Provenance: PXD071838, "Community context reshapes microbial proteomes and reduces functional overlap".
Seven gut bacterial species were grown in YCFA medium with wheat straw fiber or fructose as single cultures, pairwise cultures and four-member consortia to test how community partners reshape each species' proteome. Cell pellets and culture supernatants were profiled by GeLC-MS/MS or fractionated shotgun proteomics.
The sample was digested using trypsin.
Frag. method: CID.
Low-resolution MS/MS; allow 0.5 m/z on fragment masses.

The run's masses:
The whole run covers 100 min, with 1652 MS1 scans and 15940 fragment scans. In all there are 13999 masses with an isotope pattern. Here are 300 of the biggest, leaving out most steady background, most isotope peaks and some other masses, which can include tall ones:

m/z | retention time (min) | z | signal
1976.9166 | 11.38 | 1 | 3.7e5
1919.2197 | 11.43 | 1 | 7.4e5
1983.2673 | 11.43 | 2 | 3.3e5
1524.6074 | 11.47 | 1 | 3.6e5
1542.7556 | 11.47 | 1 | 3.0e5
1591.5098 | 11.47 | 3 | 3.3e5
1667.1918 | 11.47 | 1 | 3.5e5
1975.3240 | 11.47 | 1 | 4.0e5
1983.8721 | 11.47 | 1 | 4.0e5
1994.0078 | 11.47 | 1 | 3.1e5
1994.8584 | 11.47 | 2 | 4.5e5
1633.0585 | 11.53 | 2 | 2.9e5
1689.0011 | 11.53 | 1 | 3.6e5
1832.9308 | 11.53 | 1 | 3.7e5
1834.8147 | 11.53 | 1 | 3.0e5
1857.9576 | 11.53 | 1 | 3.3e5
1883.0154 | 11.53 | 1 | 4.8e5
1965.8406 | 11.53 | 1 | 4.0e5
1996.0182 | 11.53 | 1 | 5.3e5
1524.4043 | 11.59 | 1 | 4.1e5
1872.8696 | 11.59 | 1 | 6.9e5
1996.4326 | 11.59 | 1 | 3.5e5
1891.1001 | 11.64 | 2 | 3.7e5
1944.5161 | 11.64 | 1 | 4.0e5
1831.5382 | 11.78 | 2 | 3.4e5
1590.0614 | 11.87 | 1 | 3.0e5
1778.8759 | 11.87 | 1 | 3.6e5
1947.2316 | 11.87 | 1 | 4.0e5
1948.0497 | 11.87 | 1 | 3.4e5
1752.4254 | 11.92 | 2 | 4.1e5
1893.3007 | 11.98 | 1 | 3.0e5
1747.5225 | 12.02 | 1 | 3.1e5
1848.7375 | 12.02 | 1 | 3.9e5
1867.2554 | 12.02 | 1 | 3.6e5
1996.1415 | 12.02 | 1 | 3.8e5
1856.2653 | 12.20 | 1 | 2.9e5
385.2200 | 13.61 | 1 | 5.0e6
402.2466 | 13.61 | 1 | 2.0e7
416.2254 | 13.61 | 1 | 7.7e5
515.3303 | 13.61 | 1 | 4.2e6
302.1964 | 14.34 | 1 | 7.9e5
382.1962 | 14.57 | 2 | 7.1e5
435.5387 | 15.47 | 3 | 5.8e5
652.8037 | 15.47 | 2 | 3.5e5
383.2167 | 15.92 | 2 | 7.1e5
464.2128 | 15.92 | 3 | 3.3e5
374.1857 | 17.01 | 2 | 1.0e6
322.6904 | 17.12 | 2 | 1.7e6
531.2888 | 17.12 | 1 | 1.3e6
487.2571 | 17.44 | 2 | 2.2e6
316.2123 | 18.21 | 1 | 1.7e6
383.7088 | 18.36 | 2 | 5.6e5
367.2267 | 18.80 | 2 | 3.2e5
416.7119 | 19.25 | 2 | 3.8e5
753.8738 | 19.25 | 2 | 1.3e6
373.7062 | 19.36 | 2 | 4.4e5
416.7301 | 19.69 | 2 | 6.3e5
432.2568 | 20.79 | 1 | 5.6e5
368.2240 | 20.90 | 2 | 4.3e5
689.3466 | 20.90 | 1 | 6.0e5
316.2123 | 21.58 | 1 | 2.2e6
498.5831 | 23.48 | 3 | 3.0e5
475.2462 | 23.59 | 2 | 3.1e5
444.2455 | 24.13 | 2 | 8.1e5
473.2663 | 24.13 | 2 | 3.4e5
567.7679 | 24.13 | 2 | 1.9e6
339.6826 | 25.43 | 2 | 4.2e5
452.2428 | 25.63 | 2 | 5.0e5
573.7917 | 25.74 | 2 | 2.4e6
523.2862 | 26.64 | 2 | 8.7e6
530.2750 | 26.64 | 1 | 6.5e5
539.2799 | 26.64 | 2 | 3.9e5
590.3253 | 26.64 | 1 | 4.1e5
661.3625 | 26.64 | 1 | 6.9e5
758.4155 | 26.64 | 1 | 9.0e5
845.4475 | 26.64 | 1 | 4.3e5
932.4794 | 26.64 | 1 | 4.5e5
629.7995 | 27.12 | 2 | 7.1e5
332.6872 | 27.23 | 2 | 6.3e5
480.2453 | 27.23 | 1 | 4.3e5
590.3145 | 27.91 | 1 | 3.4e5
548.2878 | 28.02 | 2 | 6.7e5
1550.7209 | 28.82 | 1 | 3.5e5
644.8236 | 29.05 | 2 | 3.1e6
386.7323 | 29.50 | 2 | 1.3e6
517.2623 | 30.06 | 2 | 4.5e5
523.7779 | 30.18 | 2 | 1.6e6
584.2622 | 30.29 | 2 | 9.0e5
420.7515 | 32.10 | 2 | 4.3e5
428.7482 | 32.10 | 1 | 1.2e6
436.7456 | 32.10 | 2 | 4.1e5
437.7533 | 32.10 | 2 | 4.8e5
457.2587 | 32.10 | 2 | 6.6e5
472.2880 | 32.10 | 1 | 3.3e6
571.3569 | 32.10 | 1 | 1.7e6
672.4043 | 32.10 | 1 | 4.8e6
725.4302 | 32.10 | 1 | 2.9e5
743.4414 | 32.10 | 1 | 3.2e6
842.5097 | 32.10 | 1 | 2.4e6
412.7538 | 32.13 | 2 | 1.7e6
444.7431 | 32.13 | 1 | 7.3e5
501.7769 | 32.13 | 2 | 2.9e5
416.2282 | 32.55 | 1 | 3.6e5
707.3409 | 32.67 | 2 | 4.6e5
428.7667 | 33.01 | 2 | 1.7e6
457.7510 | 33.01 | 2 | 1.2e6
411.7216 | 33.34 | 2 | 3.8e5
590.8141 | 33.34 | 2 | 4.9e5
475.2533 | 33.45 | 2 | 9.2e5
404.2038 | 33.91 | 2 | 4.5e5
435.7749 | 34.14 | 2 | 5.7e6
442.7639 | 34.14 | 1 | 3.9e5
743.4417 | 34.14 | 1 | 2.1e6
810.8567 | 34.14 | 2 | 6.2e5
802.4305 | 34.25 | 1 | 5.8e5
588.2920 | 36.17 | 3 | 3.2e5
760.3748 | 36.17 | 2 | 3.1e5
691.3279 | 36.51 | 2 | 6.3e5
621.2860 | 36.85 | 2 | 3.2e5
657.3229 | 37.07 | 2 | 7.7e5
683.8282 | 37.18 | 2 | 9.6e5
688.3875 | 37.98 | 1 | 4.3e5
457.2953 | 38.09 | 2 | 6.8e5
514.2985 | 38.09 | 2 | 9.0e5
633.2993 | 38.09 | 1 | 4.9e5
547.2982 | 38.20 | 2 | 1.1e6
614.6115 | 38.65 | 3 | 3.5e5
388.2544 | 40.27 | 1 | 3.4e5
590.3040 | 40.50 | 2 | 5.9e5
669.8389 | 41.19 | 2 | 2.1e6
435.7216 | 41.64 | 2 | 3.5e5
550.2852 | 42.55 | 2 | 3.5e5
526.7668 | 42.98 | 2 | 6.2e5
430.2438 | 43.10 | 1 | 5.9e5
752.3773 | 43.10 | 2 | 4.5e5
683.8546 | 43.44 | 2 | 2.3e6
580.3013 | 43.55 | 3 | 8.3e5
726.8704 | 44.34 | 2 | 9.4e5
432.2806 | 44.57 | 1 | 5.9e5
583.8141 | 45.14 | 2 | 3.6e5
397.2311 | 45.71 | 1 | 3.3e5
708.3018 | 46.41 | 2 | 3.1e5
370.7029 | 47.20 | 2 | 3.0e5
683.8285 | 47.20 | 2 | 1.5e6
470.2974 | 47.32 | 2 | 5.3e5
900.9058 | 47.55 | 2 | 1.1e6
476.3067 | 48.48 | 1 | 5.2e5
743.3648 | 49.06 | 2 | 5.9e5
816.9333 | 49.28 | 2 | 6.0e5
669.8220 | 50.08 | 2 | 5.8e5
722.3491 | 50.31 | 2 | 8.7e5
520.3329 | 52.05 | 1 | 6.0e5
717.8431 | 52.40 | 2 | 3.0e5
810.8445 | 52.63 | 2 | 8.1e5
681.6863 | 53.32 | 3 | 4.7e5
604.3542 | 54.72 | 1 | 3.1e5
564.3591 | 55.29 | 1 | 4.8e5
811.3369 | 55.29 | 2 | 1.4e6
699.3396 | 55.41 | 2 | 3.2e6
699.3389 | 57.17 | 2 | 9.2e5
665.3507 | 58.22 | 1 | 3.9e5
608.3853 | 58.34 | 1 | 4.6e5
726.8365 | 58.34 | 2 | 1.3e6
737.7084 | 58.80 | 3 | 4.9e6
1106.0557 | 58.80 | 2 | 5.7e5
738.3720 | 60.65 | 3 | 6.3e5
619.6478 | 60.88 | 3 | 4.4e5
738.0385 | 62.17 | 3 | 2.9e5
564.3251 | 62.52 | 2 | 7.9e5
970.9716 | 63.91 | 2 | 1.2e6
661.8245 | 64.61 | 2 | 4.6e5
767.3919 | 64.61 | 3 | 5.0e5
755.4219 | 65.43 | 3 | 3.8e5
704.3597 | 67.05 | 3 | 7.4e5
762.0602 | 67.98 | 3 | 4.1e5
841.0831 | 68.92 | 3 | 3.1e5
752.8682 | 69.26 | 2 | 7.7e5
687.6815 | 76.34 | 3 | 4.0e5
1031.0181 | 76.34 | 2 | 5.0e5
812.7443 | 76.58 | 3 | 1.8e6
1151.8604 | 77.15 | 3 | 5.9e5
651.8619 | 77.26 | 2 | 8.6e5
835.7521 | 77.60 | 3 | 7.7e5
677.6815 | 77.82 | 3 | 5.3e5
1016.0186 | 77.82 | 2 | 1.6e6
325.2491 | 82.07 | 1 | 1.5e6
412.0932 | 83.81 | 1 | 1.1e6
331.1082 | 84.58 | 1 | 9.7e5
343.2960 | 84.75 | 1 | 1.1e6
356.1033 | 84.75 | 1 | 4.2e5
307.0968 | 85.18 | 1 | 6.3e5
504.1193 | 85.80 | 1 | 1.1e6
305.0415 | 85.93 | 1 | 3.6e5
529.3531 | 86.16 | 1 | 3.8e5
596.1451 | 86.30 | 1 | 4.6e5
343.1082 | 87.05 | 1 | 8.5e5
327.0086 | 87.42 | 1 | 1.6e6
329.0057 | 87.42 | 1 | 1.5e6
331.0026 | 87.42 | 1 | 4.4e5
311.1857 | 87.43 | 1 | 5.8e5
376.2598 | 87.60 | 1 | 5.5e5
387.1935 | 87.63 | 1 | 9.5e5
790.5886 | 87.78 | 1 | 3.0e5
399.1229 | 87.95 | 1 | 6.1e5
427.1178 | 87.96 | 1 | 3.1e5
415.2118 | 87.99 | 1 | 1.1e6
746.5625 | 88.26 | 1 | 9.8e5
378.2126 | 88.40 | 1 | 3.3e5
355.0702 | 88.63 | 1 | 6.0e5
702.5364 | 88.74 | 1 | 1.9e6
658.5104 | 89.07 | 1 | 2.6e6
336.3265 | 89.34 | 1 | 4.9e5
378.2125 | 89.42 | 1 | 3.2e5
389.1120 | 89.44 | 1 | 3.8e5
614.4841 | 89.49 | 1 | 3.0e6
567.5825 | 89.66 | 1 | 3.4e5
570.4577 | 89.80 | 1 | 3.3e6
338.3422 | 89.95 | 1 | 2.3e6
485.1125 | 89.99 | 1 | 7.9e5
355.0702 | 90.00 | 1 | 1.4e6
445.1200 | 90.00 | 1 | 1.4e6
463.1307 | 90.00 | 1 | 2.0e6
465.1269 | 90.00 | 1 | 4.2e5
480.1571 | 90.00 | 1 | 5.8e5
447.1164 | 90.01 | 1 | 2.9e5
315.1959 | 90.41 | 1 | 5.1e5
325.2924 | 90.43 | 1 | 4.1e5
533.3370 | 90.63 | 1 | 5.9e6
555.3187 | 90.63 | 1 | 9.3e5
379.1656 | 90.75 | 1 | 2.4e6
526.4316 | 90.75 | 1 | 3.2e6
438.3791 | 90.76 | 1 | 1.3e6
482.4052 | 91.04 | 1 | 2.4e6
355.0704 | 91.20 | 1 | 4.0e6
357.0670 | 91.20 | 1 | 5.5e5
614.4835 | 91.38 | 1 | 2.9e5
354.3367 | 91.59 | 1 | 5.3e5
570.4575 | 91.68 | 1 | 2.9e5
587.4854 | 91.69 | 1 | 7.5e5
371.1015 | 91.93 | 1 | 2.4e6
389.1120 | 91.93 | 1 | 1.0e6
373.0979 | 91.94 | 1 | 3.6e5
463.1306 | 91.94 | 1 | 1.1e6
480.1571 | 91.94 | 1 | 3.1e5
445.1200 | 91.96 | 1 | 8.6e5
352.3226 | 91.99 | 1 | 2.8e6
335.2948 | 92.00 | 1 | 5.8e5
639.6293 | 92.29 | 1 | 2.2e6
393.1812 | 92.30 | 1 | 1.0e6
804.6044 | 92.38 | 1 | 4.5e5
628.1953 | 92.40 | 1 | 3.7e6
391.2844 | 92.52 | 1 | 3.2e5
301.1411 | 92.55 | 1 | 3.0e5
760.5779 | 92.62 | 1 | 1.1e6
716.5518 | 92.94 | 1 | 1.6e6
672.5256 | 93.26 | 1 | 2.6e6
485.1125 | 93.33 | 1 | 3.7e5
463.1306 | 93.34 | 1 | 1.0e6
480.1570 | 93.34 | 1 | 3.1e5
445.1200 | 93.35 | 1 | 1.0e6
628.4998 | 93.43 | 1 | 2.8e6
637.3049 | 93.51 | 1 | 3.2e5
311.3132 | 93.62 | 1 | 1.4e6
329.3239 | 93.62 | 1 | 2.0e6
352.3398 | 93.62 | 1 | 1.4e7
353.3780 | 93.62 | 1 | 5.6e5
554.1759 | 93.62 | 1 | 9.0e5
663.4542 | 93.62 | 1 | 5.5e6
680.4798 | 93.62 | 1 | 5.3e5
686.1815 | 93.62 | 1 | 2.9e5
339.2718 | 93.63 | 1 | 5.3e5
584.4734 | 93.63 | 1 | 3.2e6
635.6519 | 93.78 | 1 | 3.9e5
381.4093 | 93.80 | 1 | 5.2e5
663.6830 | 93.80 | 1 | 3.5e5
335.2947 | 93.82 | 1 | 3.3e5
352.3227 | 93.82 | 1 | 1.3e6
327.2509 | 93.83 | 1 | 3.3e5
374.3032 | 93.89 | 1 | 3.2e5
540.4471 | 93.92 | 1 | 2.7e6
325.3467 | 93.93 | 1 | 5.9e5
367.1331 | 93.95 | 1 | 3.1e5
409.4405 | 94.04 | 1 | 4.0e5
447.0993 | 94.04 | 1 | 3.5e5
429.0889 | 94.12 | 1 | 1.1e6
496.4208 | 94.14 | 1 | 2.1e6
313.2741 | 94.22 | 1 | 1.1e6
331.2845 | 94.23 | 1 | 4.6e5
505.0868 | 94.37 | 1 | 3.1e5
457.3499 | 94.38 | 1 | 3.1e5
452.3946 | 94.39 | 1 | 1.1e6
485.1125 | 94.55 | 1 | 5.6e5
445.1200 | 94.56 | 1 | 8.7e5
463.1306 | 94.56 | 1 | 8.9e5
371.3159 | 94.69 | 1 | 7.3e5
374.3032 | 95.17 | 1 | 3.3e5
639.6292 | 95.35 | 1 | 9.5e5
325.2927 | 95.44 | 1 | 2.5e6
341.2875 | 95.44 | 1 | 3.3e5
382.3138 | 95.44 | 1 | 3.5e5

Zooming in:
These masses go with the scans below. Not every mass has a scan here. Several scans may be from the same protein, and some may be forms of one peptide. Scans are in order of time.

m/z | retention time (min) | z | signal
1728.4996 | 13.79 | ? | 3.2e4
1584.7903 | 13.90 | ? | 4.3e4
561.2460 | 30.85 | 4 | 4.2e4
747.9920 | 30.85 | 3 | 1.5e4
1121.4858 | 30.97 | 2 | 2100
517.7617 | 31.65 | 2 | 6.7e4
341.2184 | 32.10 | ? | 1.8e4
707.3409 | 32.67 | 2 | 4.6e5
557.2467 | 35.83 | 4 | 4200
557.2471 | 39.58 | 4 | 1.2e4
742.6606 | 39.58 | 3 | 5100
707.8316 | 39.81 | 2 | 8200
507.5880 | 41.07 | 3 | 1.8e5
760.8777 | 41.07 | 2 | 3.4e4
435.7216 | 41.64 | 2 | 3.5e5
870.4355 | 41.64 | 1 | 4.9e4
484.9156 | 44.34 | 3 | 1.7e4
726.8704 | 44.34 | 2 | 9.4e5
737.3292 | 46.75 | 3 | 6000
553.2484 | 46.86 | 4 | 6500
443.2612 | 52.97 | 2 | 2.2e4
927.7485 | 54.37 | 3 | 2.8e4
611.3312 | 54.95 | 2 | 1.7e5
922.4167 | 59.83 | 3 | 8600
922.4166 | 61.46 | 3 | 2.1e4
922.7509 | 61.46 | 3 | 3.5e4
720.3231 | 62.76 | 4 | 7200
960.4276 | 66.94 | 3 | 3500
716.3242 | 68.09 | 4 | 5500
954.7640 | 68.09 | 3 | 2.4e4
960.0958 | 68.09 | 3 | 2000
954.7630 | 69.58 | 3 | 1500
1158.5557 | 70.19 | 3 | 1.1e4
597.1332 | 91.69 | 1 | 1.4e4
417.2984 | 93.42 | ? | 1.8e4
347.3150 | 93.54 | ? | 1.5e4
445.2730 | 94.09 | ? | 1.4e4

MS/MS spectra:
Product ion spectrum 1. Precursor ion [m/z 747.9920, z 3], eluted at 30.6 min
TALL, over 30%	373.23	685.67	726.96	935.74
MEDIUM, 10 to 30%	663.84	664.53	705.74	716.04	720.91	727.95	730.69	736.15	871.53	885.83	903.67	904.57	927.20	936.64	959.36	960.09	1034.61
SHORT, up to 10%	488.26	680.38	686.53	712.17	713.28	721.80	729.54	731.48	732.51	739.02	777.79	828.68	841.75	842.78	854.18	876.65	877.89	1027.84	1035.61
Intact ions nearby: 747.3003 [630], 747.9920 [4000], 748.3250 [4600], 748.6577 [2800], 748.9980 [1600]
Peak labels: 373.23 (y3), 488.26 (y4), 685.67 (y17^3), 705.74 (b12-18^2), 777.79 (y13^2), 828.68 (b14^2), 871.53 (y8), 876.65 (y15-18^2), 885.83 (y15^2), 935.74 (b16^2), 959.36 (y16^2), 1027.84 (y17^2), 1034.61 (y9), 1035.61 (y9 M+1)
Candidate peptides:
  STHM(ox)TDEM(ox)DKYGNIVDPEK (near certain)

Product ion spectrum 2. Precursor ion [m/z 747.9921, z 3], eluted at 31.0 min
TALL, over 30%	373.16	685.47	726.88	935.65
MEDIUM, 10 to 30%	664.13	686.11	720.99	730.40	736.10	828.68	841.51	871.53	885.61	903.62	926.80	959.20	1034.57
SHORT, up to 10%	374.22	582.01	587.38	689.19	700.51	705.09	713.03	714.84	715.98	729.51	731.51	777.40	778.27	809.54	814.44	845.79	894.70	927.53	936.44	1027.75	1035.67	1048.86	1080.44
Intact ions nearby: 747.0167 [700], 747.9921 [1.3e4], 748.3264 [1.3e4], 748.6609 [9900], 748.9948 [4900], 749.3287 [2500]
Same precursor as scan 1 and at about the same time. Recurring here: that scan's y3, y8, y9, y13^2, y15^2, y16^2, y17^2 and y17^3.
Peak labels: 373.16 (y3), 374.22 (y3 M+1), 582.01 (y10^2), 587.38 (y5), 685.47 (y17^3), 689.19 (b6), 700.51 (y6), 713.03 (y12^2), 714.84 (b12^2), 777.40 (y13^2), 814.44 (y7), 828.68 (b14^2), 871.53 (y8), 885.61 (y15^2), 935.65 (b16^2), 959.20 (y16^2), 1027.75 (y17^2), 1034.57 (y9), 1035.67 (y9 M+1), 1080.44 (b9)
Candidate peptides:
  STHM(ox)TDEM(ox)DKYGNIVDPEK (near certain)

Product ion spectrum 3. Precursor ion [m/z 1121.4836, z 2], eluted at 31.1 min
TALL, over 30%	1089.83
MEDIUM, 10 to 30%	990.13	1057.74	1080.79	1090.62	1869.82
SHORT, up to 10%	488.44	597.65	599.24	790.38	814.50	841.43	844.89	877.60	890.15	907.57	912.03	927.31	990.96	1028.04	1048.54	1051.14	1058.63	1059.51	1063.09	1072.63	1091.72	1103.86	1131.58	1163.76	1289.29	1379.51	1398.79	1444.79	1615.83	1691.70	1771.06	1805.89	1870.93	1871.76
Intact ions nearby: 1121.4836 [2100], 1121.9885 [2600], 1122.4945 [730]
Peak labels: 488.44 (y4), 790.38 (a7), 814.50 (y7), 1048.54 (b18^2), 1080.79 (b9), 1869.82 (b16), 1870.93 (b16 M+1)
Candidate peptides:
  STHM(ox)TDEM(ox)DKYGNIVDPEK (very likely)

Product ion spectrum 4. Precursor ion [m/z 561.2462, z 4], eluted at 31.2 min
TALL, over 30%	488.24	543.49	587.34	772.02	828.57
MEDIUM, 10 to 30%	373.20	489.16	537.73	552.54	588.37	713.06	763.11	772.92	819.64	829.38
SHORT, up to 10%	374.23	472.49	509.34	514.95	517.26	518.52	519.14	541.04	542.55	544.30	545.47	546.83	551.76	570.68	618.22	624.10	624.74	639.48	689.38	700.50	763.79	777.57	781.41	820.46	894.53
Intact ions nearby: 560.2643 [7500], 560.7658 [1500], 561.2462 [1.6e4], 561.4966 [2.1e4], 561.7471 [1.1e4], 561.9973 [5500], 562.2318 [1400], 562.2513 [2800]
Same neutral mass as scan 2, at another charge and at about the same time. The peaks in common include scan 2's b6, b14^2, y3, y5, y6, y12^2 and y13^2.
Peak labels: 373.20 (y3), 374.23 (y3 M+1), 488.24 (y4), 489.16 (y4 M+1), 587.34 (y5), 588.37 (y5 M+1), 624.10 (b16^3), 639.48 (y11^2), 689.38 (b6), 700.50 (y6), 713.06 (y12^2), 772.02 (b13^2), 777.57 (y13^2), 828.57 (b14^2)
Candidate peptides:
  STHM(ox)TDEM(ox)DKYGNIVDPEK (near certain)

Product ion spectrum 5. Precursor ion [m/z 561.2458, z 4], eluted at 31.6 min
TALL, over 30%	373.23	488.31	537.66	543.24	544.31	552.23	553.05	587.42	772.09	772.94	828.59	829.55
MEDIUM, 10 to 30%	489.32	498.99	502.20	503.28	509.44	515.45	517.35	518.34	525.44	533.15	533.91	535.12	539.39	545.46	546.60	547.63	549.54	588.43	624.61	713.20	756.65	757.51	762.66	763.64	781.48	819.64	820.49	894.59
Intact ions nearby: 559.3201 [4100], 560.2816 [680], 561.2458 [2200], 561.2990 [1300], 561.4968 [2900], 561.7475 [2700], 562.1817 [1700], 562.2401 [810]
The same neutral mass as scan 1, at another charge. Recurring here: scan 1's b14^2, y3 and y4.
Peak labels: 373.23 (y3), 488.31 (y4), 489.32 (y4 M+1), 587.42 (y5), 588.43 (y5 M+1), 713.20 (y12^2 or y18-18^3), 772.09 (b13^2), 828.59 (b14^2)
Candidate peptides:
  STHM(ox)TDEM(ox)DKYGNIVDPEK (very likely)

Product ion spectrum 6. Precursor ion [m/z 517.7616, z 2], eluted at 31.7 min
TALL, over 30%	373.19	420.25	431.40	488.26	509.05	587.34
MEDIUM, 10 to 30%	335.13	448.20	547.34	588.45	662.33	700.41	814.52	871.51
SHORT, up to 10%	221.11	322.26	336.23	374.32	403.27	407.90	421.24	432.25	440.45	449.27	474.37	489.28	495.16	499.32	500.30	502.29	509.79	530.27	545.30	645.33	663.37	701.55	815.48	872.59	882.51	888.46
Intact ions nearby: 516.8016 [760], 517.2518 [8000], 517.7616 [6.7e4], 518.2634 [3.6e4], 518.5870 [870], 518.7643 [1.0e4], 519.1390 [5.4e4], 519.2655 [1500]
Compared with scan 3, the neutral mass is about 1207.44 Da lighter. Shared peaks include scan 3's y4 and y7. Moved by the same mass: scan 3's b16 to 662.33 (b6 here).
Peak labels: 221.11 (b2), 335.13 (b3), 373.19 (y3), 374.32 (y3 M+1), 407.90 (y7^2), 448.20 (b4), 449.27 (b4 M+1), 488.26 (y4), 489.28 (y4 M+1), 509.05 (parent-18^2), 530.27 (b5-17), 547.34 (b5), 587.34 (y5), 588.45 (y5 M+1), 645.33 (b6-17), 662.33 (b6), 663.37 (b6 M+1), 700.41 (y6), 701.55 (y6 M+1), 814.52 (y7), 815.48 (y7 M+1), 871.51 (y8), 872.59 (y8 M+1), 888.46 (b8)
Candidate peptides:
  YGNIVDPEK (near certain)

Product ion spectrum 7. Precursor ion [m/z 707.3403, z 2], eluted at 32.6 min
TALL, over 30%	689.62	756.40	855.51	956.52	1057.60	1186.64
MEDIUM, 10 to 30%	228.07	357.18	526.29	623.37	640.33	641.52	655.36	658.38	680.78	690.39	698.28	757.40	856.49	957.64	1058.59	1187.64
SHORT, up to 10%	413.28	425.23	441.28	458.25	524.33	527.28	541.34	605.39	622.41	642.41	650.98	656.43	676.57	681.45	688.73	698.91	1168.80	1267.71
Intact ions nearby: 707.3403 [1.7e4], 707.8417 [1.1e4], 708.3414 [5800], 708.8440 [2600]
Peak labels: 228.07 (b2), 357.18 (b3), 425.23 (y3), 441.28 (b4-17), 458.25 (b4), 526.29 (y4), 527.28 (y4 M+1), 541.34 (b5-18), 640.33 (b6-18), 650.98 (y11^2), 655.36 (y5), 656.43 (y5 M+1), 658.38 (b6), 698.28 (parent-18^2), 756.40 (y6), 757.40 (y6 M+1), 855.51 (y7), 856.49 (y7 M+1), 956.52 (y8), 957.64 (y8 M+1), 1057.60 (y9), 1058.59 (y9 M+1), 1186.64 (y10), 1187.64 (y10 M+1), 1267.71 (b11)
Candidate peptides:
  LNETTVTETYDK (near certain)

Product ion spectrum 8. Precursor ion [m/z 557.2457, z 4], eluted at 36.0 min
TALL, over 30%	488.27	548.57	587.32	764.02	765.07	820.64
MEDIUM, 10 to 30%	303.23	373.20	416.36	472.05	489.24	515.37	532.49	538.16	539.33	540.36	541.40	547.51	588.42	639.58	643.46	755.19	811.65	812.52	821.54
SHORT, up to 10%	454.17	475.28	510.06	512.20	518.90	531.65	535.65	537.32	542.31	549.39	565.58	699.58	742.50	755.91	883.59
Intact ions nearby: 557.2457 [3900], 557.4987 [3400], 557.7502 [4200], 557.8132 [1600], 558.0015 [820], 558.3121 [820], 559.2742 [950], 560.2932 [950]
Against scan 5, the neutral mass is about 16.00 Da lighter. Recurring here: scan 5's y3, y4 and y5. Shifted by that mass, divided by the ion's charge: scan 5's b13^2 to 764.02, b14^2 to 820.64.
Peak labels: 373.20 (y3), 475.28 (b8^2), 488.27 (y4), 489.24 (y4 M+1), 518.90 (y13^3), 547.51 (b14^3), 587.32 (y5), 588.42 (y5 M+1), 639.58 (y11^2), 764.02 (b13^2), 820.64 (b14^2)
Candidate peptides:
  STHMTDEM(ox)DKYGNIVDPEK (toss-up)
  STHM(ox)TDEMDKYGNIVDPEK (long shot)

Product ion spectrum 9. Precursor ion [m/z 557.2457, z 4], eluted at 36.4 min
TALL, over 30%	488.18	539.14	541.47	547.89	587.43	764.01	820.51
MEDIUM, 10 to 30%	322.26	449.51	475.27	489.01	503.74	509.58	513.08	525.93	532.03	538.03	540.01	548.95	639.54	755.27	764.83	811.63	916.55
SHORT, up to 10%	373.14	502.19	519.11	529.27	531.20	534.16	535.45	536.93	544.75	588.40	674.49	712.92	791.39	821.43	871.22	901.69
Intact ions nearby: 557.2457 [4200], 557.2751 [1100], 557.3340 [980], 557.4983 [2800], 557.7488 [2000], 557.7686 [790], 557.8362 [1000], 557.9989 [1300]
Against scan 5, this peptide measures about 16.00 Da lighter. The peaks in common include that scan's y3, y4 and y5. Moved by the same mass, divided by the ion's charge: scan 5's b13^2 to 764.01, b14^2 to 820.51.
Peak labels: 373.14 (y3), 475.27 (b8^2), 488.18 (y4), 489.01 (y4 M+1), 587.43 (y5), 588.40 (y5 M+1), 639.54 (y11^2), 712.92 (y12^2), 764.01 (b13^2), 820.51 (b14^2), 871.22 (y8)
Candidate peptides:
  STHMTDEM(ox)DKYGNIVDPEK (likely)
  STHM(ox)TDEMDKYGNIVDPEK (long shot)

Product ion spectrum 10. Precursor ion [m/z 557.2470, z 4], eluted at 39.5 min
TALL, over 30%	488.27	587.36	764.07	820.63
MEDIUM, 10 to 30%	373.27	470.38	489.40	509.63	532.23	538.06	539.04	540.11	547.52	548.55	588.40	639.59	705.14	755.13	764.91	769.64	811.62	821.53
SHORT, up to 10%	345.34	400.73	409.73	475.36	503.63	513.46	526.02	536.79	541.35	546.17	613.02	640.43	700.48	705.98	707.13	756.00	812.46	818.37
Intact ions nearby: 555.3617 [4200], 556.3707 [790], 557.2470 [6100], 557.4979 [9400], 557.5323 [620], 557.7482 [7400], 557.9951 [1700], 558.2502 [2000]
Compared with scan 5, the neutral mass is about 16.00 Da lighter. Recurring here: that scan's y3, y4 and y5. Moved by the same mass, divided by the ion's charge: scan 5's b13^2 to 764.07, b14^2 to 820.63.
Peak labels: 345.34 (b6^2), 373.27 (y3), 409.73 (b7^2), 470.38 (y12^3 or y4-18), 475.36 (b8^2), 488.27 (y4), 489.40 (y4 M+1), 513.46 (y13^3), 547.52 (b14^3), 587.36 (y5), 588.40 (y5 M+1), 639.59 (y11^2), 700.48 (y6), 705.14 (y12^2), 707.13 (b12^2), 764.07 (b13^2), 769.64 (y13^2), 818.37 (b7), 820.63 (b14^2)
Candidate peptides:
  STHM(ox)TDEMDKYGNIVDPEK (very likely)

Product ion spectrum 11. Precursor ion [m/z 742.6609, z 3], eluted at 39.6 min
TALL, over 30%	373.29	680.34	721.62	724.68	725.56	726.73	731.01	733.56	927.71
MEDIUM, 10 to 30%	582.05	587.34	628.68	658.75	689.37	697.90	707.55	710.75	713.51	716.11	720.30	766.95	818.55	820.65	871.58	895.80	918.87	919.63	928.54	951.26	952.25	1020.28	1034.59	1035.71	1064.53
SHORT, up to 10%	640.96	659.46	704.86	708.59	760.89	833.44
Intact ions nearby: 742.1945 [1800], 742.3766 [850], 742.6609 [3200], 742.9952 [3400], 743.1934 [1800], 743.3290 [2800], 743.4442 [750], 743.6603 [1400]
Same neutral mass as scan 10, at another charge and at about the same time. Shared peaks include scan 10's b14^2, y3, y5 and y12^2.
Peak labels: 373.29 (y3), 582.05 (y10^2), 587.34 (y5), 680.34 (y17^3), 689.37 (b6), 697.90 (b12-18^2), 704.86 (y12^2), 820.65 (b14^2), 871.58 (y8), 927.71 (b16^2), 951.26 (y16^2), 1034.59 (y9), 1064.53 (b9)
Candidate peptides:
  STHM(ox)TDEMDKYGNIVDPEK (very likely)

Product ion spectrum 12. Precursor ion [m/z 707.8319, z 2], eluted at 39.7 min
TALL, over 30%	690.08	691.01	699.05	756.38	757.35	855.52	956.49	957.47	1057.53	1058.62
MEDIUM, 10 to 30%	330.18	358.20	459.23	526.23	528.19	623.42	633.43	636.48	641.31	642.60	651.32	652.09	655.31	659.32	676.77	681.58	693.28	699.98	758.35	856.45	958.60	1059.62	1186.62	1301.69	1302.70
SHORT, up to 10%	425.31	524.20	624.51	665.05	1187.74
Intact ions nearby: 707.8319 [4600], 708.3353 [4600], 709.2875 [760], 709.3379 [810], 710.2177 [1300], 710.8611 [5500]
Against scan 7, the neutral mass is about 0.98 Da heavier. Recurring here: that scan's y4, y5, y6, y7, y8, y9, y10 and y11^2.
Peak labels: 330.18 (a3), 358.20 (b3), 425.31 (y3), 459.23 (b4), 526.23 (y4), 641.31 (b6-18), 651.32 (y11^2), 655.31 (y5), 659.32 (b6), 699.05 (parent-18^2), 756.38 (y6), 757.35 (y6 M+1), 855.52 (y7), 856.45 (y7 M+1), 956.49 (y8), 957.47 (y8 M+1), 1057.53 (y9), 1058.62 (y9 M+1), 1186.62 (y10), 1187.74 (y10 M+1), 1301.69 (y11), 1302.70 (y11 M+1)
Candidate peptides:
  LN(deam)ETTVTETYDK (near certain)

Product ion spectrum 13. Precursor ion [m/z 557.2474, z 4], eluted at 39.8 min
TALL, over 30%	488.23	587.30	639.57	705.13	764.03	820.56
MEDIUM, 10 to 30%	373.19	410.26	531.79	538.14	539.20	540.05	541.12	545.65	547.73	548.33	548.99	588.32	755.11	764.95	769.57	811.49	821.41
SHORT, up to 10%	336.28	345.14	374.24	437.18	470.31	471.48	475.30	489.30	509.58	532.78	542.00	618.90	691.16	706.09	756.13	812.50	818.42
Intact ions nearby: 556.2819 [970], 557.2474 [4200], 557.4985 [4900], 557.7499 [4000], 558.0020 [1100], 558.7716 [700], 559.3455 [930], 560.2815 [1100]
Same neutral mass as scan 11, at another charge and at about the same time. Shared peaks include scan 11's b14^2, y3, y5 and y12^2.
Peak labels: 345.14 (b6^2), 373.19 (y3), 374.24 (y3 M+1), 470.31 (y4-18 or y12^3), 475.30 (b8^2), 488.23 (y4), 489.30 (y4 M+1), 587.30 (y5), 588.32 (y5 M+1), 618.90 (b16^3), 639.57 (y11^2), 705.13 (y12^2), 764.03 (b13^2), 769.57 (y13^2), 811.49 (b14-18^2), 820.56 (b14^2)
Candidate peptides:
  STHM(ox)TDEMDKYGNIVDPEK (very likely)
  STHMTDEM(ox)DKYGNIVDPEK (long shot)

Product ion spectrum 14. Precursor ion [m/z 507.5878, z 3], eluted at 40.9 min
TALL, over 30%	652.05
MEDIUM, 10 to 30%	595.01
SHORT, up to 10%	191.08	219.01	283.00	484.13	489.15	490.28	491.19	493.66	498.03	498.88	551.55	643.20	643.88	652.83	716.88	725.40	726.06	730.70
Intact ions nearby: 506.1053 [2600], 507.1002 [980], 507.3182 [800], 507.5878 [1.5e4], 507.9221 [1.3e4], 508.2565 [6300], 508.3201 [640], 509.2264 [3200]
Peak labels: 191.08 (a2), 219.01 (b2), 484.13 (y12^3), 493.66 (y8^2), 551.55 (y9^2), 595.01 (y10^2), 643.20 (y11-18^2 or y11-17^2), 652.05 (y11^2), 725.40 (y12^2)
Candidate peptides:
  AFNSDADRPWITK (near certain)

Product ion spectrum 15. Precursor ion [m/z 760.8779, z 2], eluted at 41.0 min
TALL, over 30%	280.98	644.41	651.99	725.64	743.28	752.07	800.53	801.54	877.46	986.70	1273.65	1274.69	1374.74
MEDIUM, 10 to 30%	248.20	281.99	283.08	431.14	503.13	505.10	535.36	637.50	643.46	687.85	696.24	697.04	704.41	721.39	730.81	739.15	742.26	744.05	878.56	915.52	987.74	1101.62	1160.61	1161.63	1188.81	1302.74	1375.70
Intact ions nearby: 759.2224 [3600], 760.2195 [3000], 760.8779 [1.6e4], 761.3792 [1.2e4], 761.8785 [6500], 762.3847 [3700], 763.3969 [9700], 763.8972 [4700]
Peak labels: 248.20 (y2), 535.36 (b5), 637.50 (b11^2), 644.41 (y5), 651.99 (y11^2), 687.85 (b12^2), 704.41 (b7-17), 721.39 (b7), 725.64 (y12^2), 752.07 (parent-18^2), 800.53 (y6), 801.54 (y6 M+1), 877.46 (b8), 878.56 (b8 M+1), 915.52 (y7), 986.70 (y8), 987.74 (y8 M+1), 1101.62 (y9), 1160.61 (b10), 1161.63 (b10 M+1), 1188.81 (y10), 1273.65 (b11), 1274.69 (b11 M+1), 1302.74 (y11), 1374.74 (b12), 1375.70 (b12 M+1)
Candidate peptides:
  AFNSDADRPWITK (near certain)

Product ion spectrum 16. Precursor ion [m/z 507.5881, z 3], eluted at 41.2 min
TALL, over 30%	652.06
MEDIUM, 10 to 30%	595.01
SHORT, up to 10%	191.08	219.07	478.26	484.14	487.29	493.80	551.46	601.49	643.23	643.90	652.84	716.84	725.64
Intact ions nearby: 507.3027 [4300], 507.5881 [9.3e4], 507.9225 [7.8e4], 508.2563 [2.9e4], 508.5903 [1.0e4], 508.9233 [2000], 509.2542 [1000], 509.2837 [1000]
Same precursor as scan 14 and at about the same time. Recurring here: scan 14's b2, y9^2, y10^2, y11^2, y12^2 and y12^3.
Peak labels: 191.08 (a2), 219.07 (b2), 484.14 (y12^3), 551.46 (y9^2), 595.01 (y10^2), 643.23 (y11-18^2 or y11-17^2), 652.06 (y11^2), 725.64 (y12^2)
Candidate peptides:
  AFNSDADRPWITK (near certain)

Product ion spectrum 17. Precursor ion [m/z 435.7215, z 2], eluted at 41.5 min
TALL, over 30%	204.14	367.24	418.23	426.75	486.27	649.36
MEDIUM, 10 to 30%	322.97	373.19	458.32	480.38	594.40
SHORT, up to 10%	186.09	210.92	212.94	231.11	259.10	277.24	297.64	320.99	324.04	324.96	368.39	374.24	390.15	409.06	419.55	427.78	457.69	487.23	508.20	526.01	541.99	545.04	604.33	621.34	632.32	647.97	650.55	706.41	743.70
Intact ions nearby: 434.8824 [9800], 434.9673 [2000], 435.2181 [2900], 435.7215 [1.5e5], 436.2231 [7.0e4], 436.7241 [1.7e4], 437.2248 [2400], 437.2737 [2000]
Peak labels: 186.09 (y2-18), 204.14 (y2), 259.10 (b2-18), 297.64 (y5^2), 367.24 (y3), 368.39 (y3 M+1), 373.19 (b3-18), 426.75 (parent-18^2), 480.38 (y4), 486.27 (b4-18), 594.40 (y5), 649.36 (b5-18), 650.55 (b5-18 M+1), 706.41 (b6-18)
Candidate peptides:
  EFNLYGK (very likely)

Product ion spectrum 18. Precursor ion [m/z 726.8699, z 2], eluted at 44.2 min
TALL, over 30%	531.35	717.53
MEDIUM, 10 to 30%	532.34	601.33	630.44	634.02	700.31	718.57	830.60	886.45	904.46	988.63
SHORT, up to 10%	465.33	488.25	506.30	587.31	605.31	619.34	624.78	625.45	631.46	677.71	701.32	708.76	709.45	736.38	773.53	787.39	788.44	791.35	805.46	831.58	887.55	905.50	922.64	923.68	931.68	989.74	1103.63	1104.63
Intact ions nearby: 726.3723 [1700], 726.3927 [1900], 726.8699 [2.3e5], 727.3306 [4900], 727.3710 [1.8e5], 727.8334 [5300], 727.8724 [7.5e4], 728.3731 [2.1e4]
Peak labels: 465.33 (b4), 531.35 (y5), 532.34 (y5 M+1), 605.31 (b6-18), 630.44 (y6), 631.46 (y6 M+1), 634.02 (y12^2), 717.53 (y7), 718.57 (y7 M+1), 736.38 (b7), 805.46 (b8-18), 830.60 (y8), 831.58 (y8 M+1), 904.46 (b9-18), 905.50 (b9-18 M+1), 922.64 (b9), 923.68 (b9 M+1), 931.68 (y9), 988.63 (y10), 989.74 (y10 M+1), 1103.63 (y11), 1104.63 (y11 M+1)
Candidate peptides:
  VSYDGTISVPTGTR (near certain)

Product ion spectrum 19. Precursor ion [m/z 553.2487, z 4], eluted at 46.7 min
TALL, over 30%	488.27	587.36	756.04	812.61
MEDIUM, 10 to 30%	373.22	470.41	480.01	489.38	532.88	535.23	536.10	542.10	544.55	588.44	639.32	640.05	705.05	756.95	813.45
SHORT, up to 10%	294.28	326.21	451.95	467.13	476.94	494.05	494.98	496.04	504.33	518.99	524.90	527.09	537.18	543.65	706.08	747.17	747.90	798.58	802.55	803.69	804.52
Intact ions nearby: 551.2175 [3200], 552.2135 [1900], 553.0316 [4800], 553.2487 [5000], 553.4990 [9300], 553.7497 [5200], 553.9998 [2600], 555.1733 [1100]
Compared with scan 10, this peptide measures about 15.99 Da lighter. The peaks in common include scan 10's y3, y4, y5, y11^2 and y12^2. Shifted by that mass, divided by the ion's charge: that scan's b8^2 to 467.13, b13^2 to 756.04, b14^2 to 812.61, b14^3 to 542.10.
Peak labels: 294.28 (y5^2), 326.21 (b3), 373.22 (y3), 467.13 (b8^2), 470.41 (y12^3 or y4-18), 488.27 (y4), 489.38 (y4 M+1), 504.33 (b13^3), 524.90 (b9^2), 542.10 (b14^3), 587.36 (y5), 588.44 (y5 M+1), 639.32 (y11^2), 705.05 (y12^2), 756.04 (b13^2), 812.61 (b14^2)
Candidate peptides:
  STHMTDEMDKYGNIVDPEK (near certain)

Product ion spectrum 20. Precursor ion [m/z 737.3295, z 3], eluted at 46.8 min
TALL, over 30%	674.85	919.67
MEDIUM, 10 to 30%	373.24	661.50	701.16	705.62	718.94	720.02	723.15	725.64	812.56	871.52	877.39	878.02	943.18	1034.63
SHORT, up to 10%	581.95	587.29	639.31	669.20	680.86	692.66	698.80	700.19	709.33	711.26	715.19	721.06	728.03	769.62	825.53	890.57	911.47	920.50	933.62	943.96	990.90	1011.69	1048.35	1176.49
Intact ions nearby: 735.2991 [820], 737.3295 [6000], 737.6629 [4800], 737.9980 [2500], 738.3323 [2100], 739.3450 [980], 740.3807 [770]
Same neutral mass as scan 19, at another charge and at about the same time. The peaks in common include that scan's b14^2, y3, y5 and y11^2.
Peak labels: 373.24 (y3), 581.95 (y10^2), 587.29 (y5), 639.31 (y11^2), 661.50 (b11-18^2), 674.85 (y17^3), 698.80 (b12^2), 769.62 (y13^2), 812.56 (b14^2), 871.52 (y8), 877.39 (y15^2), 919.67 (b16^2), 933.62 (b8), 943.18 (y16^2), 1011.69 (y17^2), 1034.63 (y9), 1048.35 (b9), 1176.49 (b10)
Candidate peptides:
  STHMTDEMDKYGNIVDPEK (near certain)

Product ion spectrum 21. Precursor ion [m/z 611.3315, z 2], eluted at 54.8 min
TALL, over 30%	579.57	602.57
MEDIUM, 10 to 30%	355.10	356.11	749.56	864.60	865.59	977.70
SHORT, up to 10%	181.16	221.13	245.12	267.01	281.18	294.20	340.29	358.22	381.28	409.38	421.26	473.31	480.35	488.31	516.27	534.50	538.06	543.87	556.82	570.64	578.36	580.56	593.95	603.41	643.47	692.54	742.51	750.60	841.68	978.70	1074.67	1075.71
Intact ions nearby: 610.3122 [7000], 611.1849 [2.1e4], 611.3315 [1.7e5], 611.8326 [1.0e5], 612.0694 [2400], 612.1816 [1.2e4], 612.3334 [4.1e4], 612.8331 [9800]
Peak labels: 245.12 (b2), 340.29 (b3-18), 358.22 (b3), 381.28 (y3), 473.31 (b4), 480.35 (y4), 538.06 (y10^2), 579.57 (y5), 580.56 (y5 M+1), 602.57 (parent-18^2), 643.47 (b6), 692.54 (y6), 742.51 (b7), 749.56 (y7), 750.60 (y7 M+1), 841.68 (b8), 864.60 (y8), 865.59 (y8 M+1), 977.70 (y9), 978.70 (y9 M+1), 1074.67 (y10)
Candidate peptides:
  M(ox)PLDGIVVYAK (near certain)

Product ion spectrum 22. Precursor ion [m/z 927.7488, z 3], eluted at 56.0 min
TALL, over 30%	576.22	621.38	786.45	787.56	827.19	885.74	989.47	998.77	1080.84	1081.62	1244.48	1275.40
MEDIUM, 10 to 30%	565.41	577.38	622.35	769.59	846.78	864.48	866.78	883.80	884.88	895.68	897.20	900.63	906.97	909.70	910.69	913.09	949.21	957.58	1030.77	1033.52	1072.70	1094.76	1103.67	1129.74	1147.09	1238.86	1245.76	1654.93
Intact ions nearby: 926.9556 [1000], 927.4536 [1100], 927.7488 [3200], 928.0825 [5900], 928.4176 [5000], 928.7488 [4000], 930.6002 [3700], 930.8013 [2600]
Peak labels: 565.41 (y11^2 or b9-18^2), 576.22 (y5), 577.38 (y5 M+1), 621.38 (b5), 769.59 (b13^2), 786.45 (y7), 787.56 (y7 M+1), 827.19 (b14^2), 900.63 (y8), 913.09 (b16^2), 949.21 (y18^2), 957.58 (y9), 989.47 (b18-18^2), 998.77 (b18^2), 1030.77 (y19^2), 1072.70 (y10), 1080.84 (y20^2), 1094.76 (b20-18^2), 1103.67 (b20^2), 1129.74 (y11), 1147.09 (b21^2), 1244.48 (y12), 1275.40 (b11)
Candidate peptides:
  DKYTITYM(ox)DGAYVDGN(deam)GNPISEANR (very likely)

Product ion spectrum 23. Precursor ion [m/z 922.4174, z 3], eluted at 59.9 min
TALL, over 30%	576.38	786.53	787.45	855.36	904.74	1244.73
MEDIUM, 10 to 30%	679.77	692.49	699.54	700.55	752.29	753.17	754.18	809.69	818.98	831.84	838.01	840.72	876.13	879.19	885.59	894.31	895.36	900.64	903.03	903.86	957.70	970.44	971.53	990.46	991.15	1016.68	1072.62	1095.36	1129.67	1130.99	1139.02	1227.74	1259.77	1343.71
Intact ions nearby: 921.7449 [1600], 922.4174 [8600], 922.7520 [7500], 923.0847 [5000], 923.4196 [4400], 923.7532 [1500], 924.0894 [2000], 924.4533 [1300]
Compared with scan 22, this peptide measures about 15.99 Da lighter. Recurring here: that scan's y5, y7, y8, y9, y10, y11 and y12. Moved by the same mass, divided by the ion's charge: that scan's b11 to 1259.77, b14^2 to 818.98, b16^2 to 904.74, b18^2 to 990.46, b21^2 to 1139.02.
Peak labels: 576.38 (y5), 754.18 (y14^2), 786.53 (y7), 787.45 (y7 M+1), 818.98 (b14^2), 885.59 (b7), 900.64 (y8), 904.74 (b16^2), 957.70 (y9), 990.46 (b18^2), 1016.68 (b8), 1072.62 (y10), 1129.67 (y11), 1139.02 (b21^2), 1244.73 (y12), 1259.77 (b11), 1343.71 (y13)
Candidate peptides:
  DKYTITYMDGAYVDGN(deam)GNPISEANR (very likely)

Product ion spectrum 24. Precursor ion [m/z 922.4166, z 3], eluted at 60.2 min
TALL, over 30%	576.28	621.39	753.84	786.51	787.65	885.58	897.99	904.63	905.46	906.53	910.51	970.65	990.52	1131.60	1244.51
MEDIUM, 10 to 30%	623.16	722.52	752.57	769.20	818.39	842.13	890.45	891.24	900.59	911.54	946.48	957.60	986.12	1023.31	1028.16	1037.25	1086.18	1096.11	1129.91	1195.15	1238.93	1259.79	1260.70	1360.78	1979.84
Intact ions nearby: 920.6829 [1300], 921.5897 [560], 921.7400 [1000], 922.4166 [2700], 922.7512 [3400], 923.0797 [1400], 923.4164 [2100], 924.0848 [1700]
Same precursor as scan 23 and at about the same time. The peaks in common include that scan's b16^2, b18^2, y5, y7, y8, y9, y12 and y14^2.
Peak labels: 576.28 (y5), 621.39 (b5), 623.16 (y12^2), 722.52 (b6), 752.57 (b13-18^2), 753.84 (y14^2), 786.51 (y7), 787.65 (y7 M+1), 885.58 (b7), 900.59 (y8), 904.63 (b16^2), 957.60 (y9), 990.52 (b18^2), 1131.60 (b9), 1238.93 (b23^2), 1244.51 (y12), 1259.79 (b11), 1979.84 (b18)
Candidate peptides:
  DKYTITYMDGAYVDGN(deam)GNPISEANR (very likely)

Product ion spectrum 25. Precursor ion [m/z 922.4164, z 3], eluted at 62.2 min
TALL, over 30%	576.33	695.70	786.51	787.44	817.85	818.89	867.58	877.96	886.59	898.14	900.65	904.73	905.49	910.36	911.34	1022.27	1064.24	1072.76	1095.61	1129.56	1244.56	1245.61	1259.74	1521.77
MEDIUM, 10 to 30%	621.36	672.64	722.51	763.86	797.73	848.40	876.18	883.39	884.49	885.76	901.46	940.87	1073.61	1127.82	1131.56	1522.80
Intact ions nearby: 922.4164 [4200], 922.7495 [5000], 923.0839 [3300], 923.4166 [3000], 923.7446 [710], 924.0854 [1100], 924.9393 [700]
The same precursor as scan 24, but 2 min later. The peaks in common include that scan's b6, b9, b11, b16^2, y5, y7, y8 and y12.
Peak labels: 576.33 (y5), 621.36 (b5), 672.64 (y13^2), 722.51 (b6), 786.51 (y7), 787.44 (y7 M+1), 817.85 (y16^2), 883.39 (y8-17), 900.65 (y8), 901.46 (y8 M+1), 904.73 (b16^2), 940.87 (y18^2), 1022.27 (y19^2), 1072.76 (y10), 1073.61 (y10 M+1), 1095.61 (b20^2), 1129.56 (y11), 1131.56 (b9), 1244.56 (y12), 1245.61 (y12 M+1), 1259.74 (b11), 1521.77 (b13), 1522.80 (b13 M+1)
Candidate peptides:
  DKYTITYMDGAYVDGN(deam)GNPISEANR (toss-up)
  DKYTITYMDGAYVDGNGN(deam)PISEANR (toss-up)

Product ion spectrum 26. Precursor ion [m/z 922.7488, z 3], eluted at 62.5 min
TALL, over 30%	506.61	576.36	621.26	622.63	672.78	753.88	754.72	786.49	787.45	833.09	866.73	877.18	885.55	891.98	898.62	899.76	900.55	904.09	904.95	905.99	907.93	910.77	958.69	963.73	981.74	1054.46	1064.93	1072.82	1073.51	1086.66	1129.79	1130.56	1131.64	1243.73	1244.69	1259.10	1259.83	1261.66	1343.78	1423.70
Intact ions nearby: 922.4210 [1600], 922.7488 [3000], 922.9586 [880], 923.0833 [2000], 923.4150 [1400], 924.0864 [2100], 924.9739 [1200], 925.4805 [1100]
Peak labels: 576.36 (y5), 672.78 (y13^2), 753.88 (y14^2), 786.49 (y7), 787.45 (y7 M+1), 885.55 (b7), 900.55 (y8), 904.95 (b16^2), 1129.79 (y21^2), 1244.69 (y12), 1261.66 (y23^2), 1343.78 (y13)
Candidate peptides:
  DKYTITYMDGAYVDGN(deam)GNPISEANR picked at isotope +1 (toss-up)
  DKYTITYMDGAYVDGNGN(deam)PISEANR picked at isotope +1 (long shot)

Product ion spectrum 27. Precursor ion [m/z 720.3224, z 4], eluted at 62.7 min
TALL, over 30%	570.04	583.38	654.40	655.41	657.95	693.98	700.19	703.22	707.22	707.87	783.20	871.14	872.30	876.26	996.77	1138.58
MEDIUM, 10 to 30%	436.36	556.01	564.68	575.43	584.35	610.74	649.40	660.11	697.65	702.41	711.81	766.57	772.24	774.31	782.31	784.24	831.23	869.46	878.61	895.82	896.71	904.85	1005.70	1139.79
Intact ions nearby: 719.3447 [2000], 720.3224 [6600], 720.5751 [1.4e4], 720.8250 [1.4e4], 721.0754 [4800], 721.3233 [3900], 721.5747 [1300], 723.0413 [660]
Peak labels: 436.36 (y3), 570.04 (b10^2), 583.38 (y4), 584.35 (y4 M+1), 654.40 (y5), 655.41 (y5 M+1), 657.95 (y11^2), 660.11 (b12-18^2), 772.24 (y13^2), 782.31 (y6), 783.20 (b14^2), 869.46 (y7), 871.14 (y15^2), 876.26 (b15^2), 904.85 (b16^2), 996.77 (b18-18^2), 1005.70 (b18^2), 1138.58 (b10)
Candidate peptides:
  VFLHPNAEDDPTLDWGSDSQAM(ox)NFR (very likely)

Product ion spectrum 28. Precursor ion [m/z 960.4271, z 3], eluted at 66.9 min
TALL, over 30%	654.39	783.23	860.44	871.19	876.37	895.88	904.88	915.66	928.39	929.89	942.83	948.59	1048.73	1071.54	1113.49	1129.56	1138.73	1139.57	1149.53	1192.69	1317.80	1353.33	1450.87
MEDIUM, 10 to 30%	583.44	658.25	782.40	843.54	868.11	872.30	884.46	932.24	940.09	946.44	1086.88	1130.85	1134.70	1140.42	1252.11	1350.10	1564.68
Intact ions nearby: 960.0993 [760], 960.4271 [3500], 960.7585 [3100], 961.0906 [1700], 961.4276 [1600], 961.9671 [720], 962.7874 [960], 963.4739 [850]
Against scan 27, the neutral mass is about 1.00 Da heavier. Recurring here: that scan's b14^2, b15^2, b16^2, y4, y5, y6 and y15^2.
Peak labels: 583.44 (y4), 654.39 (y5), 782.40 (y6), 783.23 (b14^2), 871.19 (y15^2), 876.37 (b15^2), 904.88 (b16^2), 928.39 (y16^2), 948.59 (b17^2), 1071.54 (y9), 1113.49 (b20^2), 1134.70 (y20-18^2), 1139.57 (b10), 1140.42 (b10 M+1), 1353.33 (b24^2), 1450.87 (b13)
Candidate peptides:
  VFLHPN(deam)AEDDPTLDWGSDSQAM(ox)NFR (likely)

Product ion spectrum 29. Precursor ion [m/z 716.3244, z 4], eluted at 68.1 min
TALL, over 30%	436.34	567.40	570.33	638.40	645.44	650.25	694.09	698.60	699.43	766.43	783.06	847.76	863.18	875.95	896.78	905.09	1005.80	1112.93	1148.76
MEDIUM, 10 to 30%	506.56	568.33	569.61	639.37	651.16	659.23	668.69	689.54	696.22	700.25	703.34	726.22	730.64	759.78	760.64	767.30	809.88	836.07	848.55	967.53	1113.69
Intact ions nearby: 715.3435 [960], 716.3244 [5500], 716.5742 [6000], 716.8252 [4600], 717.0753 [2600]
Relative to scan 27, this peptide measures about 15.99 Da lighter. Shared peaks include scan 27's b14^2, b15^2, b18^2 and y3. Shifted by that mass, divided by the ion's charge: that scan's y4 to 567.40, y5 to 638.40, y6 to 766.43, y15^2 to 863.18.
Peak labels: 436.34 (y3), 567.40 (y4), 568.33 (y4 M+1), 638.40 (y5), 639.37 (y5 M+1), 766.43 (y6), 767.30 (y6 M+1), 783.06 (b14^2), 863.18 (y15^2), 875.95 (b15^2), 1005.80 (b18^2), 1112.93 (b20^2), 1148.76 (b21^2)
Candidate peptides:
  VFLHPNAEDDPTLDWGSDSQAMNFR (very likely)

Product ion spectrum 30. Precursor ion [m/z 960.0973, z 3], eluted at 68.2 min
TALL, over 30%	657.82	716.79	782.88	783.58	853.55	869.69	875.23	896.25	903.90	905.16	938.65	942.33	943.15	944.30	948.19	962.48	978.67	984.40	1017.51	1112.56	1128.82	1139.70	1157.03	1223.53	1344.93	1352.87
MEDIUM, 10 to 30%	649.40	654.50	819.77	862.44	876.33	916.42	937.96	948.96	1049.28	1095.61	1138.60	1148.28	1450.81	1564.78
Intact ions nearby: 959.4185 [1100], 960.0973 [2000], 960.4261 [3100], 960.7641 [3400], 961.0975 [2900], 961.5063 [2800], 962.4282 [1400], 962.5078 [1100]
Same neutral mass as scan 27, at another charge, but 6 min later. Shared peaks include that scan's b10, y5 and y7.
Peak labels: 654.50 (y5), 869.69 (y7), 948.19 (b17^2), 984.40 (y8), 1049.28 (b19^2), 1128.82 (y10), 1138.60 (b10), 1352.87 (b24^2), 1564.78 (b14)
Candidate peptides:
  VFLHPNAEDDPTLDWGSDSQAM(ox)NFR (very likely)

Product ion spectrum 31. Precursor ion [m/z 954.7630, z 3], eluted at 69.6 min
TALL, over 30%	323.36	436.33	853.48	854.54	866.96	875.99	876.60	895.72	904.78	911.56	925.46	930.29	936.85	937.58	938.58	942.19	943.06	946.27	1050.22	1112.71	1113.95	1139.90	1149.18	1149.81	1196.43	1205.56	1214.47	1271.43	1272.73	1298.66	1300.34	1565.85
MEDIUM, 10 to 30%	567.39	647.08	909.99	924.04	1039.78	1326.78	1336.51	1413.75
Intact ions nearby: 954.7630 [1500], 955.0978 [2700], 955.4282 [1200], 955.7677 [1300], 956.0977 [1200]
Same neutral mass as scan 29, in a different charge state. Recurring here: that scan's b15^2, y3 and y4.
Peak labels: 436.33 (y3), 567.39 (y4), 853.48 (y7), 875.99 (b15^2), 904.78 (b16^2), 1112.71 (y10), 1214.47 (b22^2), 1271.43 (b23^2), 1298.66 (y11), 1336.51 (b12), 1413.75 (y12)
Candidate peptides:
  VFLHPNAEDDPTLDWGSDSQAMNFR (very likely)

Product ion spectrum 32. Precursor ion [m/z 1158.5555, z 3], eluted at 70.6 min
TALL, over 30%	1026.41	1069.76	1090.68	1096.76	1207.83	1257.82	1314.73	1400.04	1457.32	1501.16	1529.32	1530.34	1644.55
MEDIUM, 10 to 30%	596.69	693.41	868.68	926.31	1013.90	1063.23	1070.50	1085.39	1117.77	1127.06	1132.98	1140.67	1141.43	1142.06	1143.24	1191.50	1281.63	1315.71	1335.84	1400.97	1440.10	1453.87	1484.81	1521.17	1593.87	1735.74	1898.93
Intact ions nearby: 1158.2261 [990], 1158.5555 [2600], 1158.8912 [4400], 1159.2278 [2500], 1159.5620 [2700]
Peak labels: 596.69 (y11^2), 926.31 (y17^2), 1026.41 (y19^2), 1063.23 (y30^3), 1069.76 (y20^2), 1085.39 (b21^2), 1090.68 (y10), 1096.76 (y31^3), 1132.98 (b22-18^2), 1142.06 (b22^2), 1191.50 (y11), 1207.83 (y22^2), 1257.82 (y23^2), 1335.84 (b13), 1400.04 (y26^2), 1457.32 (y27^2), 1501.16 (y28^2), 1529.32 (y29^2), 1593.87 (y30^2), 1644.55 (y31^2)
Candidate peptides:
  SVTEGSNGIDVIYSSLDTDTN(deam)ITSTQTAVDGRR (long shot)
  SVTEGSNGIDVIYSSLDTDTNITSTQ(deam)TAVDGRR (long shot)
  SVTEGSN(deam)GIDVIYSSLDTDTNITSTQTAVDGRR (long shot)

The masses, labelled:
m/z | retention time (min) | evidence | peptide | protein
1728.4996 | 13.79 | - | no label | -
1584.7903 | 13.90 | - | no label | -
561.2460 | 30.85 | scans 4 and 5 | STHM(ox)TDEM(ox)DKYGNIVDPEK | Listeria/Bacterioides repeat-containing protein (A0A1M6DFM6)
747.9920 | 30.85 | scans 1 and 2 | STHM(ox)TDEM(ox)DKYGNIVDPEK | Listeria/Bacterioides repeat-containing protein (A0A1M6DFM6)
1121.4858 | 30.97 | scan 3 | STHM(ox)TDEM(ox)DKYGNIVDPEK | Listeria/Bacterioides repeat-containing protein (A0A1M6DFM6)
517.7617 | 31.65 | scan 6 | YGNIVDPEK | Listeria/Bacterioides repeat-containing protein (A0A1M6DFM6)
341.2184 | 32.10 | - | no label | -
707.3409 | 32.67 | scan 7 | LNETTVTETYDK | Listeria/Bacterioides repeat-containing protein (A0A1M6DFM6)
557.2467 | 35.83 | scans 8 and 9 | STHMTDEM(ox)DKYGNIVDPEK (site uncertain) | Listeria/Bacterioides repeat-containing protein (A0A1M6DFM6)
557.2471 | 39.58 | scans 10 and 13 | STHM(ox)TDEMDKYGNIVDPEK | Listeria/Bacterioides repeat-containing protein (A0A1M6DFM6)
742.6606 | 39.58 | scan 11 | STHM(ox)TDEMDKYGNIVDPEK | Listeria/Bacterioides repeat-containing protein (A0A1M6DFM6)
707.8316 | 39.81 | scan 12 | LN(deam)ETTVTETYDK | Listeria/Bacterioides repeat-containing protein (A0A1M6DFM6)
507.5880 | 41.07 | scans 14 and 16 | AFNSDADRPWITK | Listeria/Bacterioides repeat-containing protein (A0A1M6DFM6)
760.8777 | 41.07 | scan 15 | AFNSDADRPWITK | Listeria/Bacterioides repeat-containing protein (A0A1M6DFM6)
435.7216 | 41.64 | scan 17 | EFNLYGK | Listeria/Bacterioides repeat-containing protein (A0A1M6DFM6)
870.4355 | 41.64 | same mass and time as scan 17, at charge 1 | EFNLYGK | Listeria/Bacterioides repeat-containing protein (A0A1M6DFM6)
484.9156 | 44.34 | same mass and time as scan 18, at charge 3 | VSYDGTISVPTGTR | Listeria/Bacterioides repeat-containing protein (A0A1M6DFM6)
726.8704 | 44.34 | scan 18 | VSYDGTISVPTGTR | Listeria/Bacterioides repeat-containing protein (A0A1M6DFM6)
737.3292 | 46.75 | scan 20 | STHMTDEMDKYGNIVDPEK | Listeria/Bacterioides repeat-containing protein (A0A1M6DFM6)
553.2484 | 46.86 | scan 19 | STHMTDEMDKYGNIVDPEK | Listeria/Bacterioides repeat-containing protein (A0A1M6DFM6)
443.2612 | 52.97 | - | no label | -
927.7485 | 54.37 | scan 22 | DKYTITYM(ox)DGAYVDGN(deam)GNPISEANR | Listeria/Bacterioides repeat-containing protein (A0A1M6DFM6)
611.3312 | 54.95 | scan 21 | M(ox)PLDGIVVYAK | Listeria/Bacterioides repeat-containing protein (A0A1M6DFM6)
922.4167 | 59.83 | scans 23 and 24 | DKYTITYMDGAYVDGN(deam)GNPISEANR | Listeria/Bacterioides repeat-containing protein (A0A1M6DFM6)
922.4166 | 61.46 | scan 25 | DKYTITYMDGAYVDGN(deam)GNPISEANR (site uncertain) | Listeria/Bacterioides repeat-containing protein (A0A1M6DFM6)
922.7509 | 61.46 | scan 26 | DKYTITYMDGAYVDGN(deam)GNPISEANR picked at isotope +1 (uncertain) | Listeria/Bacterioides repeat-containing protein (A0A1M6DFM6), if the peptide is right
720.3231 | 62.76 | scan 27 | VFLHPNAEDDPTLDWGSDSQAM(ox)NFR | Listeria/Bacterioides repeat-containing protein (A0A1M6DFM6)
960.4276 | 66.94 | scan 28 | VFLHPN(deam)AEDDPTLDWGSDSQAM(ox)NFR (uncertain) | Listeria/Bacterioides repeat-containing protein (A0A1M6DFM6), if the peptide is right
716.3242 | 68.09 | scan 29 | VFLHPNAEDDPTLDWGSDSQAMNFR | Listeria/Bacterioides repeat-containing protein (A0A1M6DFM6)
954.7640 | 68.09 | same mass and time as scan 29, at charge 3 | VFLHPNAEDDPTLDWGSDSQAMNFR | Listeria/Bacterioides repeat-containing protein (A0A1M6DFM6)
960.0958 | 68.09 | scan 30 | VFLHPNAEDDPTLDWGSDSQAM(ox)NFR | Listeria/Bacterioides repeat-containing protein (A0A1M6DFM6)
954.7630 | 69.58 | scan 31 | VFLHPNAEDDPTLDWGSDSQAMNFR | Listeria/Bacterioides repeat-containing protein (A0A1M6DFM6)
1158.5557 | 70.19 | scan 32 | SVTEGSNGIDVIYSSLDTDTN(deam)ITSTQTAVDGRR (only a guess) | Listeria/Bacterioides repeat-containing protein (A0A1M6DFM6), if the peptide is right
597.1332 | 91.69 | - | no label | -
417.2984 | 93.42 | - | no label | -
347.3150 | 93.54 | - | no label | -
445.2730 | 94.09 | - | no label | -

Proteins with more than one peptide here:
- Scans 1, 2, 3, 4, 5, 6, 7, 8, 9, 10, 11, 12, 13, 14, 15, 16, 17, 18, 19, 20, 21, 22, 23, 24, 25, 27, 29, 30 and 31: 9 peptides of Listeria/Bacterioides repeat-containing protein (SAMN02745229_03511, A0A1M6DFM6, Butyrivibrio fibrisolvens). These scans cover residues 1097-1121, 1174-1184, 1192-1230 and 1255-1305 of its 1639 residues. Scans 26, 28 and 32 may belong here too.